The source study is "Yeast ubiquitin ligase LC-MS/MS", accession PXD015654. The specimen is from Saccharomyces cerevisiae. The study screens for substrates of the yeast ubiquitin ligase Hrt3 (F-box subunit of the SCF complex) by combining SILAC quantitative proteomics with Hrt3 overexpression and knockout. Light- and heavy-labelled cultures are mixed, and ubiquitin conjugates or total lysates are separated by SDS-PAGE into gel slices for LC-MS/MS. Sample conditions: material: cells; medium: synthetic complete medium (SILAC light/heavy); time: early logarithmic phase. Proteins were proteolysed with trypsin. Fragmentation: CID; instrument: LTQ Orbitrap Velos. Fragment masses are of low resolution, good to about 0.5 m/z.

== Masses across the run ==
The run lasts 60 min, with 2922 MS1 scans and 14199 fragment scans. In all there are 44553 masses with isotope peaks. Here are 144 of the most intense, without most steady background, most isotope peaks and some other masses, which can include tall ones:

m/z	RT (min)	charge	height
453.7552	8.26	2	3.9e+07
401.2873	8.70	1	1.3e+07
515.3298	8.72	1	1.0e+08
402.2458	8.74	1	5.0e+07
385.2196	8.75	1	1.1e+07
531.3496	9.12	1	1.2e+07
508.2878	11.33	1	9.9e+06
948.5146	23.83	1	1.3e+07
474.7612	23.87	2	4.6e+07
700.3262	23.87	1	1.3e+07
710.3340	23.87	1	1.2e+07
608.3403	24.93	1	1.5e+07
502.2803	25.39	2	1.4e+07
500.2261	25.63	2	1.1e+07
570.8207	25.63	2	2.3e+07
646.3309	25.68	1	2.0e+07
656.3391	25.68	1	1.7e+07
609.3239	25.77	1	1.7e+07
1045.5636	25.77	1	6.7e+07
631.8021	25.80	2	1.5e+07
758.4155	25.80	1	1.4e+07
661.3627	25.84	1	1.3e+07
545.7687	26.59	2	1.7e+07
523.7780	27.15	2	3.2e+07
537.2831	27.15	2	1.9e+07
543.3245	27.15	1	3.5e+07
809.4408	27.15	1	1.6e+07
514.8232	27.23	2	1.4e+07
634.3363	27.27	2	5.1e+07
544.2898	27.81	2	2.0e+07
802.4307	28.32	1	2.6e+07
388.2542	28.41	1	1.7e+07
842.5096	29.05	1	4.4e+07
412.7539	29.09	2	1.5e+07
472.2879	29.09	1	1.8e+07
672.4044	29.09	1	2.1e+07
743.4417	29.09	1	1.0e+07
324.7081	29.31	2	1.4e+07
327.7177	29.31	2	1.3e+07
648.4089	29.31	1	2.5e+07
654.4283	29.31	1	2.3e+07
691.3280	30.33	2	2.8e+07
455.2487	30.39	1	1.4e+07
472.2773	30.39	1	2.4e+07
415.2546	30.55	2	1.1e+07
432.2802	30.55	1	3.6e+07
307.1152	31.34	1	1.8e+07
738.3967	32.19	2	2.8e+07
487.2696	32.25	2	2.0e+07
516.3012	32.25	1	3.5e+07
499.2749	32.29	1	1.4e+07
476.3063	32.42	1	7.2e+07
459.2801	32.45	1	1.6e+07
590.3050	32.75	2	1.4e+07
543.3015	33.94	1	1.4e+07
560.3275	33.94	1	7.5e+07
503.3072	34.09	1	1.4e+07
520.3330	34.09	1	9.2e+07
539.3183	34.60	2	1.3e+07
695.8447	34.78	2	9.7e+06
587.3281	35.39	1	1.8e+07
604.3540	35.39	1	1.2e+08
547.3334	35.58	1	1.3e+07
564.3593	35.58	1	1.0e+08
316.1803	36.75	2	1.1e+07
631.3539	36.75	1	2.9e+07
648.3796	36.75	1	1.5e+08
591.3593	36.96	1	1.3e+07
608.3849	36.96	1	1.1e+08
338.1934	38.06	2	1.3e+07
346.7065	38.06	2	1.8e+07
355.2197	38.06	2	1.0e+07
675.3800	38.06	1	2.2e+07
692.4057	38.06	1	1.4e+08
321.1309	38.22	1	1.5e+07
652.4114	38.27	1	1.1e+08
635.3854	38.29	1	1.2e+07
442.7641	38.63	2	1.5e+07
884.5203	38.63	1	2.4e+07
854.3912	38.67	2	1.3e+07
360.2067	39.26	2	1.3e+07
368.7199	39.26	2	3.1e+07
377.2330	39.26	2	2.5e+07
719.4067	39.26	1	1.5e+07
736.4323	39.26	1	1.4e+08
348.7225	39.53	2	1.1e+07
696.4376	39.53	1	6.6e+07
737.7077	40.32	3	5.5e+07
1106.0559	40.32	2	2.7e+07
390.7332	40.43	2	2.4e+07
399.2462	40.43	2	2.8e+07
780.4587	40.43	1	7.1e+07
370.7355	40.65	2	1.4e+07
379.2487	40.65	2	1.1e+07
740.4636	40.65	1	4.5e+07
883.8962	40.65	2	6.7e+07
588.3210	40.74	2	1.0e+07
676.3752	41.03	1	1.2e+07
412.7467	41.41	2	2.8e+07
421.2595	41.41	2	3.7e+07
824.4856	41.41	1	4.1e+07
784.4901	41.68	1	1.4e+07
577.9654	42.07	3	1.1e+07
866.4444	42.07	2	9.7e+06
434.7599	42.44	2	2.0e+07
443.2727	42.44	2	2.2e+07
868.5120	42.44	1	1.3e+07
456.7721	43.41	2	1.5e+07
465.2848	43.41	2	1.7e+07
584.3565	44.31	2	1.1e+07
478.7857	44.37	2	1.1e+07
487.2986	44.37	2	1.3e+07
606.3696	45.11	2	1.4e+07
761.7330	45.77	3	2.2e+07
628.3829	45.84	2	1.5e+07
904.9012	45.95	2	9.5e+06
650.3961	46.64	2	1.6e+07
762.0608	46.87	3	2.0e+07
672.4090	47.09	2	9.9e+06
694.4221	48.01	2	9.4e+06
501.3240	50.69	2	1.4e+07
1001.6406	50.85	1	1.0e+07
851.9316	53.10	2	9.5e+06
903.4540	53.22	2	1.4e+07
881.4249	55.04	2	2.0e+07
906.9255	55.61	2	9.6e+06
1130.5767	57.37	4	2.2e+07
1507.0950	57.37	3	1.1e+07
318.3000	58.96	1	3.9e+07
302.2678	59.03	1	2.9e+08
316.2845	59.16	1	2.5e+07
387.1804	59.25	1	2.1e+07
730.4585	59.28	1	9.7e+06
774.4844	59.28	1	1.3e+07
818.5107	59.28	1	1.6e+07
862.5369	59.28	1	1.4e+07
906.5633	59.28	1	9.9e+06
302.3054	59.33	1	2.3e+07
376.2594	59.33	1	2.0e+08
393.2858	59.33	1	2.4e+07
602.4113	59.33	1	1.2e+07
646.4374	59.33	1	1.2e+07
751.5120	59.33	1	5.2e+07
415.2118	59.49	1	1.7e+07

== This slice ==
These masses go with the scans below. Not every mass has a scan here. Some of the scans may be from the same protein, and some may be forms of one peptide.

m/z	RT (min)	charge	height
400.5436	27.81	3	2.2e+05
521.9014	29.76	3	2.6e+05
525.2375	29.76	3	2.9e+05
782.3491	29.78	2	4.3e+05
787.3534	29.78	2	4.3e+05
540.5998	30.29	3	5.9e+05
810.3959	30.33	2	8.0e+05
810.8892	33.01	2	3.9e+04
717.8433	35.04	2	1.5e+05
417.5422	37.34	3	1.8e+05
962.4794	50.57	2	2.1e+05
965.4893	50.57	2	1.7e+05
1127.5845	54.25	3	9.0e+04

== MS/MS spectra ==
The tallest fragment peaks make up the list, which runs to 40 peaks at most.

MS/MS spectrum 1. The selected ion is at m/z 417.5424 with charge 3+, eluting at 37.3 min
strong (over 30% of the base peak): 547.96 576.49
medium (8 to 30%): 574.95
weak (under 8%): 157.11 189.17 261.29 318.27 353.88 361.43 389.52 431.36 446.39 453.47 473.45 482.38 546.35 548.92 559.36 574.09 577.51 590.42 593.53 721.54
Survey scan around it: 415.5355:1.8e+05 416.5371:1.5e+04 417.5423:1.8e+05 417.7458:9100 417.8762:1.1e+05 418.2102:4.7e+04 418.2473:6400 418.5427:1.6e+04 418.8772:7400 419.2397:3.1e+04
Proposed sequence: VGMELMHNWK[Label:13C(6)]
Match confidence: 0.99
Fragment assignments:
* 157.11 = b(2)
* 473.45 = y(7)-H2O 2+
* 482.38 = y(7) 2+
* 547.96 = y(8) 2+
* 576.49 = y(9) 2+
* 590.42 = y(4)

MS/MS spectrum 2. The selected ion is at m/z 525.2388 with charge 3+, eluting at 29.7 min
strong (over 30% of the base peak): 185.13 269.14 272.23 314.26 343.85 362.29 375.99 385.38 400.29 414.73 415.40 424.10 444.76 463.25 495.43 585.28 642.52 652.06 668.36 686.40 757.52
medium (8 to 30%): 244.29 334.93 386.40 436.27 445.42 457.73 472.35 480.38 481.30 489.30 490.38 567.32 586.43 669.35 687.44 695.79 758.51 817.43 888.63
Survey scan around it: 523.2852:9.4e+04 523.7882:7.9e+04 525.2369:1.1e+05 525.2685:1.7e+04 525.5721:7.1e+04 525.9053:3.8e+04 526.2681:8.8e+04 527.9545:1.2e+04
Proposed sequence: HSC[Carbamidomethyl]SLTMDEQLSR[Label:13C(6)15N(4)]
Match confidence: 0.99
Fragment assignments:
* 185.13 = y(1)
* 272.23 = y(2)
* 334.93 = b(6)-H2O 2+
* 343.85 = b(6) 2+
* 385.38 = y(3)
* 386.40 = y(3) 13C
* 444.76 = y(7) 2+
* 457.73 = b(8)-H2O 2+
* 472.35 = b(4)
* 495.43 = y(8) 2+
* 567.32 = b(5)-H2O
* 585.28 = b(5)
* 586.43 = b(5) 13C
* 642.52 = y(5)
* 652.06 = b(11) 2+
* 686.40 = b(6)
* 687.44 = b(6) 13C
* 757.52 = y(6)
* 758.51 = y(6) 13C
* 817.43 = b(7)
* 888.63 = y(7)

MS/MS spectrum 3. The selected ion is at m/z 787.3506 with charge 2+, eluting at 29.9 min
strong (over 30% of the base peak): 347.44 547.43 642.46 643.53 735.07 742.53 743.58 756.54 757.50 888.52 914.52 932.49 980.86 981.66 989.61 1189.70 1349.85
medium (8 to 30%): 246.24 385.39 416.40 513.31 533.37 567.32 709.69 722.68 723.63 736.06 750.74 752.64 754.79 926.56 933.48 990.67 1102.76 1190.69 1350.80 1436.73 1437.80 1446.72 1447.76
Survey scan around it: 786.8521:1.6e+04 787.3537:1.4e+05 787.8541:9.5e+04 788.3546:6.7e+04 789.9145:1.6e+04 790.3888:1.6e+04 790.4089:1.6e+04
The same neutral mass as scan 2, at another charge and at about the same time. The peaks in common include that scan's y(3), y(5), y(6) and y(7).
Proposed sequence: HSC[Carbamidomethyl]SLTMDEQLSR[Label:13C(6)15N(4)]
Match confidence: 0.99
Fragment assignments:
* 385.39 = y(3)
* 513.31 = y(4)
* 567.32 = b(5)-H2O
* 642.46 = y(5)
* 643.53 = y(5) 13C
* 757.50 = y(6)
* 888.52 = y(7)
* 914.52 = b(8)-H2O
* 932.49 = b(8)
* 933.48 = b(8) 13C
* 989.61 = y(8)
* 990.67 = y(8) 13C
* 1102.76 = y(9)
* 1189.70 = y(10)
* 1190.69 = y(10) 13C
* 1349.85 = y(11)
* 1350.80 = y(11) 13C
* 1436.73 = y(12)
* 1437.80 = y(12) 13C

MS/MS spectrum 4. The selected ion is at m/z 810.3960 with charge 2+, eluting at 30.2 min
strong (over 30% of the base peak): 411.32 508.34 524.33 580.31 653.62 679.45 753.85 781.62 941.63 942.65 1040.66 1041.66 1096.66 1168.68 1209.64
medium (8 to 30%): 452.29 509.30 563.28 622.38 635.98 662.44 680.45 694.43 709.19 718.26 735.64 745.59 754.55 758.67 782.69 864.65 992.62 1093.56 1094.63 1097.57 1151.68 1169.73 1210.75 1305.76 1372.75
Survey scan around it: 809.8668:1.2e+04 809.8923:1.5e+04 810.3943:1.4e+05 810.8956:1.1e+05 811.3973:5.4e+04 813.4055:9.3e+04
Proposed sequence: NAEHQVC[Carbamidomethyl]SGILYTK
Match confidence: 0.99
Fragment assignments:
* 411.32 = y(3)
* 452.29 = b(4)
* 524.33 = y(4)
* 563.28 = b(5)-NH3
* 580.31 = b(5)
* 653.62 = y(11) 2+
* 662.44 = b(6)-NH3
* 679.45 = b(6)
* 680.45 = b(6) 13C
* 694.43 = y(6)
* 709.19 = y(12)-H2O 2+
* 718.26 = y(12) 2+
* 753.85 = y(13) 2+
* 781.62 = y(7)
* 782.69 = y(7) 13C
* 941.63 = y(8)
* 942.65 = y(8) 13C
* 1040.66 = y(9)
* 1041.66 = y(9) 13C
* 1096.66 = b(10)
* 1097.57 = b(10) 13C
* 1151.68 = y(10)-NH3
* 1168.68 = y(10)
* 1169.73 = y(10) 13C
* 1209.64 = b(11)
* 1210.75 = b(11) 13C
* 1305.76 = y(11)
* 1372.75 = b(12)

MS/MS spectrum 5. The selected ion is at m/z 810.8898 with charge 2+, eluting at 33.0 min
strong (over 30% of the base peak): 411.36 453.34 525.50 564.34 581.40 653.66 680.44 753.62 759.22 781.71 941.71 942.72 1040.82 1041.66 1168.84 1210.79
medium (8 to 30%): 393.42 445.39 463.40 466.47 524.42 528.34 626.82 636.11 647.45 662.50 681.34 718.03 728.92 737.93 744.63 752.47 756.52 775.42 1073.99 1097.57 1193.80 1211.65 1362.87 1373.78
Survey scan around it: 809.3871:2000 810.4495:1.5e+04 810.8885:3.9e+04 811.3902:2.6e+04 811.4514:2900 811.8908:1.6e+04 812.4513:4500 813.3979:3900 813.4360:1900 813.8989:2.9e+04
Against scan 4, the neutral mass is about 0.99 Da heavier. The peaks in common include that scan's y(4), y(7), y(8), y(9), y(10), y(11) 2+, y(12) 2+ and y(13) 2+.
Proposed sequence: N[Deamidated]AEHQVC[Carbamidomethyl]SGILYTK
Match confidence: 0.95
Fragment assignments:
* 393.42 = y(3)-H2O
* 411.36 = y(3)
* 453.34 = b(4)
* 524.42 = y(4)
* 564.34 = b(5)-NH3
* 581.40 = b(5)
* 653.66 = y(11) 2+
* 662.50 = b(6)-H2O
* 680.44 = b(6)
* 718.03 = y(12) 2+
* 744.63 = y(13)-H2O 2+
* 753.62 = y(13) 2+
* 781.71 = y(7)
* 941.71 = y(8)
* 942.72 = y(8) 13C
* 1040.82 = y(9)
* 1041.66 = y(9) 13C
* 1097.57 = b(10)
* 1168.84 = y(10)
* 1193.80 = b(11)-NH3
* 1210.79 = b(11)
* 1211.65 = b(11) 13C
* 1373.78 = b(12)

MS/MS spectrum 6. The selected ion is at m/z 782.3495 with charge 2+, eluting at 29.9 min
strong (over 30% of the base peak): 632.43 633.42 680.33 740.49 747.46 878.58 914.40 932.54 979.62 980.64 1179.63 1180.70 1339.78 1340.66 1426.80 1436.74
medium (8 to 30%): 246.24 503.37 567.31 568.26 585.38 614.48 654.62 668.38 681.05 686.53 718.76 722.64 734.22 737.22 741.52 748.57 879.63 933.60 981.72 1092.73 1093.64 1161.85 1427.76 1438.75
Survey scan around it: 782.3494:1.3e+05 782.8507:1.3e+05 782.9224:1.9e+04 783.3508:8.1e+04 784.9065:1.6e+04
Against scan 3, the neutral mass is about 10.00 Da lighter. Shared peaks include scan 3's b(8). Shifted by that mass: that scan's y(4) to 503.37, y(5) to 632.43, y(6) to 747.46, y(7) to 878.58, y(8) to 979.62.
Proposed sequence: HSC[Carbamidomethyl]SLTMDEQLSR
Match confidence: 0.99
Fragment assignments:
* 503.37 = y(4)
* 567.31 = b(5)-H2O
* 585.38 = b(5)
* 614.48 = y(5)-H2O
* 632.43 = y(5)
* 633.42 = y(5) 13C
* 668.38 = b(6)-H2O
* 686.53 = b(6)
* 747.46 = y(6)
* 748.57 = y(6) 13C
* 878.58 = y(7)
* 879.63 = y(7) 13C
* 932.54 = b(8)
* 933.60 = b(8) 13C
* 979.62 = y(8)
* 980.64 = y(8) 13C
* 1092.73 = y(9)
* 1093.64 = y(9) 13C
* 1179.63 = y(10)
* 1180.70 = y(10) 13C
* 1339.78 = y(11)
* 1340.66 = y(11) 13C
* 1426.80 = y(12)
* 1427.76 = y(12) 13C

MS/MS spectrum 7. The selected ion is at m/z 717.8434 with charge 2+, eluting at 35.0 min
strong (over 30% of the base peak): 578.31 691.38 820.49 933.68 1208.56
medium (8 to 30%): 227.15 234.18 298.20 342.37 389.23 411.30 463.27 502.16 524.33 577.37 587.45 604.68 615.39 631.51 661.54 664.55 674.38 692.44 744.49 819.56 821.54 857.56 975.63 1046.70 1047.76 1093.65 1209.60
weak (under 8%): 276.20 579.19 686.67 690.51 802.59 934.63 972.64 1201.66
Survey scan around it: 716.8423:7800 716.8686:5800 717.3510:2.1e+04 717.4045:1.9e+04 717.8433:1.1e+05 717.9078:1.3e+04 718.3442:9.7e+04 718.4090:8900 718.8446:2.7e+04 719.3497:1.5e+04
Proposed sequence: IIDC[Carbamidomethyl]IELDNN[Deamidated]SK
Match confidence: 0.80
Also possible: IIDC[Carbamidomethyl]IELDN[Deamidated]NSK (prob. 0.20)
Fragment assignments (best match):
* 227.15 = b(2)
* 234.18 = y(2)
* 342.37 = b(3)
* 463.27 = y(4)
* 502.16 = b(4)
* 578.31 = y(5)
* 579.19 = y(5) 13C
* 587.45 = a(5)
* 604.68 = y(10) 2+
* 615.39 = b(5)
* 661.54 = y(11) 2+
* 674.38 = y(6)-NH3
* 691.38 = y(6)
* 692.44 = y(6) 13C
* 744.49 = b(6)
* 802.59 = y(7)-H2O
* 820.49 = y(7)
* 821.54 = y(7) 13C
* 857.56 = b(7)
* 933.68 = y(8)
* 934.63 = y(8) 13C
* 972.64 = b(8)
* 1093.65 = y(9)
* 1201.66 = b(10)
* 1208.56 = y(10)
* 1209.60 = y(10) 13C

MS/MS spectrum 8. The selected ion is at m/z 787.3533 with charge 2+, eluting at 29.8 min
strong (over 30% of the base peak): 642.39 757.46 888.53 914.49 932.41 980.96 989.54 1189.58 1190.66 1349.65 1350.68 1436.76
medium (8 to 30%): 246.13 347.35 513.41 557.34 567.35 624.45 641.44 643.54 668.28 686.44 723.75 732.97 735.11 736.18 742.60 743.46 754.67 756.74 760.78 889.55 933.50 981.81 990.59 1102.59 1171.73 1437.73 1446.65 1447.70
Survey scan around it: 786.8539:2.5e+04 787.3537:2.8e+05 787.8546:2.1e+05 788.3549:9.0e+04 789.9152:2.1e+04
Same neutral mass as scan 2, at another charge and at about the same time. Shared peaks include that scan's b(6), y(5), y(6) and y(7).
Proposed sequence: HSC[Carbamidomethyl]SLTMDEQLSR[Label:13C(6)15N(4)]
Match confidence: 0.99
Fragment assignments:
* 513.41 = y(4)
* 557.34 = a(5)
* 567.35 = b(5)-H2O
* 624.45 = y(5)-H2O
* 642.39 = y(5)
* 643.54 = y(5) 13C
* 668.28 = b(6)-H2O
* 686.44 = b(6)
* 757.46 = y(6)
* 888.53 = y(7)
* 889.55 = y(7) 13C
* 914.49 = b(8)-H2O
* 932.41 = b(8)
* 933.50 = b(8) 13C
* 989.54 = y(8)
* 990.59 = y(8) 13C
* 1102.59 = y(9)
* 1171.73 = y(10)-H2O
* 1189.58 = y(10) or b(10)
* 1349.65 = y(11)
* 1350.68 = y(11) 13C
* 1436.76 = y(12)
* 1437.73 = y(12) 13C

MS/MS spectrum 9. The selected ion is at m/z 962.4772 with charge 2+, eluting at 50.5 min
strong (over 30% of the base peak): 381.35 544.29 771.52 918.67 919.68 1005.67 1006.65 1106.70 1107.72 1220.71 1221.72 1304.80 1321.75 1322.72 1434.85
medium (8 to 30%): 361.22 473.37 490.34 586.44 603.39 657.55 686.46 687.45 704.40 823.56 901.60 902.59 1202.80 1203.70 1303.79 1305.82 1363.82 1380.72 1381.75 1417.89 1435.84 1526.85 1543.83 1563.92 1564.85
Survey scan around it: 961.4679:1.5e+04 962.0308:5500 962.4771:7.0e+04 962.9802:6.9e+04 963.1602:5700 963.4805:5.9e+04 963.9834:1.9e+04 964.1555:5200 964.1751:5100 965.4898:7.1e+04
Proposed sequence: FNVELTNTSFNLYSFK
Match confidence: 0.99
Fragment assignments:
* 361.22 = b(3)
* 381.35 = y(3)
* 473.37 = b(4)-NH3
* 490.34 = b(4)
* 544.29 = y(4)
* 586.44 = b(5)-NH3
* 603.39 = b(5)
* 657.55 = y(5)
* 686.46 = b(6)-H2O
* 704.40 = b(6)
* 771.52 = y(6)
* 901.60 = b(8)-H2O or y(7)-NH3
* 918.67 = y(7)
* 1005.67 = y(8)
* 1106.70 = y(9)
* 1107.72 = y(9) 13C
* 1203.70 = y(10)-NH3
* 1220.71 = y(10)
* 1221.72 = y(10) 13C
* 1303.79 = y(11)-H2O
* 1321.75 = y(11)
* 1322.72 = y(11) 13C
* 1363.82 = b(12)-NH3
* 1380.72 = b(12)
* 1381.75 = b(12) 13C
* 1417.89 = y(12)-NH3
* 1434.85 = y(12)
* 1435.84 = y(12) 13C
* 1526.85 = b(13)-NH3
* 1543.83 = b(13)
* 1563.92 = y(13)
* 1564.85 = y(13) 13C

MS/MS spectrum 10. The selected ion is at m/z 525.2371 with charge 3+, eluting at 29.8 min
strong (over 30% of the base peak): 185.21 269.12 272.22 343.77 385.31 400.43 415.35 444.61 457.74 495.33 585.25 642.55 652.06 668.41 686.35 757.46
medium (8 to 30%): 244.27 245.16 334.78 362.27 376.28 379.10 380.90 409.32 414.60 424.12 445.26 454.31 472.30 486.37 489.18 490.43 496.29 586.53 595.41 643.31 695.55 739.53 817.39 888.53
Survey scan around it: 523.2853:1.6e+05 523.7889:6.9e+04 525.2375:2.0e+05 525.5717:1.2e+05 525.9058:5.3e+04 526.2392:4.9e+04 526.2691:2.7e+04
Same neutral mass as scan 8, at another charge and at about the same time. Shared peaks include that scan's b(6), y(5), y(6) and y(7).
Proposed sequence: HSC[Carbamidomethyl]SLTMDEQLSR[Label:13C(6)15N(4)]
Match confidence: 0.99
Fragment assignments:
* 185.21 = y(1)
* 272.22 = y(2)
* 334.78 = b(6)-H2O 2+
* 343.77 = b(6) 2+
* 379.10 = y(6) 2+
* 385.31 = y(3)
* 400.43 = b(7)-H2O 2+
* 409.32 = b(7) 2+
* 444.61 = y(7) 2+
* 454.31 = b(4)-H2O
* 457.74 = b(8)-H2O 2+
* 472.30 = b(4)
* 486.37 = y(8)-H2O 2+
* 495.33 = y(8) 2+
* 585.25 = b(5)
* 586.53 = b(10)-H2O 2+ or y(10)-H2O 2+
* 595.41 = b(10) 2+ or y(10) 2+
* 642.55 = y(5)
* 652.06 = b(11) 2+
* 686.35 = b(6)
* 695.55 = b(12) 2+
* 757.46 = y(6)
* 817.39 = b(7)
* 888.53 = y(7)

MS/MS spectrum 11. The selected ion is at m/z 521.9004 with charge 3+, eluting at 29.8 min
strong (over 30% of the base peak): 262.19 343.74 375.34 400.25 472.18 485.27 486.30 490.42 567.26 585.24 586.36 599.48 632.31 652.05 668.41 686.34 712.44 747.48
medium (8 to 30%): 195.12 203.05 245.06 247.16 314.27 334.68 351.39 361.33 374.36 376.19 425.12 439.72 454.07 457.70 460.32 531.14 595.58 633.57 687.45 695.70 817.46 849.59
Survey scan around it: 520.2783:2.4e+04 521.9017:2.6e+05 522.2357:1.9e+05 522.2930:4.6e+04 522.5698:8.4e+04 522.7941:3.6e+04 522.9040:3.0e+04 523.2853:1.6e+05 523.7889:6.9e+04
The same neutral mass as scan 6, in a different charge state and at about the same time. The peaks in common include scan 6's b(5), b(6), y(5) and y(6).
Proposed sequence: HSC[Carbamidomethyl]SLTMDEQLSR
Match confidence: 0.99
Fragment assignments:
* 262.19 = y(2)
* 334.68 = b(6)-H2O 2+
* 343.74 = b(6) 2+
* 374.36 = y(6) 2+
* 375.34 = y(3)
* 376.19 = y(3) 13C
* 439.72 = y(7) 2+
* 454.07 = b(4)-H2O
* 457.70 = b(8)-H2O 2+
* 472.18 = b(4)
* 490.42 = y(8) 2+
* 531.14 = b(9) 2+
* 567.26 = b(5)-H2O
* 585.24 = b(5)
* 595.58 = b(10) 2+
* 632.31 = y(5)
* 652.05 = b(11) 2+
* 686.34 = b(6)
* 687.45 = b(6) 13C
* 695.70 = b(12) 2+
* 747.48 = y(6)
* 817.46 = b(7)

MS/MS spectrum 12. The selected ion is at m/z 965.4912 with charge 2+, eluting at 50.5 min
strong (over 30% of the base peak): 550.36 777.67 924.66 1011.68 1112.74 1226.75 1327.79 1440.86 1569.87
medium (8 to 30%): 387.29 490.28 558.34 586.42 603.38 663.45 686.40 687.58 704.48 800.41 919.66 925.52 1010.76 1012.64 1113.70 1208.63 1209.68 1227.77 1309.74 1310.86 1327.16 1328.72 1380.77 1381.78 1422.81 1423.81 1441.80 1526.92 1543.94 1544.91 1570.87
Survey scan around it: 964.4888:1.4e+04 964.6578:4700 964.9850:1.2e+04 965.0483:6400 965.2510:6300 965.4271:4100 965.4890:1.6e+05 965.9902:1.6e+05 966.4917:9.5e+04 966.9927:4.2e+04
Relative to scan 9, the neutral mass is about 6.03 Da heavier. Recurring here: that scan's b(4), b(5), b(6), b(12) and b(13). Moved by the same mass: that scan's y(3) to 387.29, y(4) to 550.36, y(5) to 663.45, y(6) to 777.67, y(7) to 924.66.
Proposed sequence: FNVELTNTSFNLYSFK[Label:13C(6)]
Match confidence: 0.99
Fragment assignments:
* 387.29 = y(3)
* 490.28 = b(4)
* 550.36 = y(4)
* 586.42 = b(5)-NH3
* 603.38 = b(5)
* 663.45 = y(5)
* 686.40 = b(6)-H2O
* 704.48 = b(6)
* 777.67 = y(6)
* 800.41 = b(7)-H2O
* 919.66 = b(8)
* 924.66 = y(7)
* 925.52 = y(7) 13C
* 1011.68 = y(8)
* 1012.64 = y(8) 13C
* 1112.74 = y(9)
* 1113.70 = y(9) 13C
* 1208.63 = y(10)-H2O
* 1209.68 = y(10)-NH3
* 1226.75 = y(10)
* 1227.77 = y(10) 13C
* 1309.74 = y(11)-H2O
* 1327.79 = y(11)
* 1328.72 = y(11) 13C
* 1380.77 = b(12)
* 1381.78 = b(12) 13C
* 1422.81 = y(12)-H2O
* 1423.81 = y(12)-NH3
* 1440.86 = y(12)
* 1441.80 = y(12) 13C
* 1526.92 = b(13)-NH3
* 1543.94 = b(13)
* 1569.87 = y(13)
* 1570.87 = y(13) 13C

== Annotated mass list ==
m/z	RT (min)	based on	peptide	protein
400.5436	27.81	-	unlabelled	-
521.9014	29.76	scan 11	HSC[Carbamidomethyl]SLTMDEQLSR	OPY1
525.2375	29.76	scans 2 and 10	HSC[Carbamidomethyl]SLTMDEQLSR[Label:13C(6)15N(4)]	OPY1
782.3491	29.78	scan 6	HSC[Carbamidomethyl]SLTMDEQLSR	OPY1
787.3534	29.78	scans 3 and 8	HSC[Carbamidomethyl]SLTMDEQLSR[Label:13C(6)15N(4)]	OPY1
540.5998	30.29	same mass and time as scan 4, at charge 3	NAEHQVC[Carbamidomethyl]SGILYTK	OPY1
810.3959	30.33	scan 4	NAEHQVC[Carbamidomethyl]SGILYTK	OPY1
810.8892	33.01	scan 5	N[Deamidated]AEHQVC[Carbamidomethyl]SGILYTK	OPY1
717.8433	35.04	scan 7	IIDC[Carbamidomethyl]IELDNN[Deamidated]SK (site uncertain)	OPY1
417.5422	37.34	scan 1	VGMELMHNWK[Label:13C(6)]	OPY1
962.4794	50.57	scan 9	FNVELTNTSFNLYSFK	OPY1
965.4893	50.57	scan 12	FNVELTNTSFNLYSFK[Label:13C(6)]	OPY1
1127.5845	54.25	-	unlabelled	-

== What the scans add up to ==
- Scans 1, 2, 3, 4, 5, 6, 7, 8, 9, 10, 11 and 12: 5 peptides of Pleckstrin homology domain protein OPY1 (OPY1, P38271). These scans cover residues 133-142, 187-199, 212-225, 240-255 and 268-279 of its 328 residues.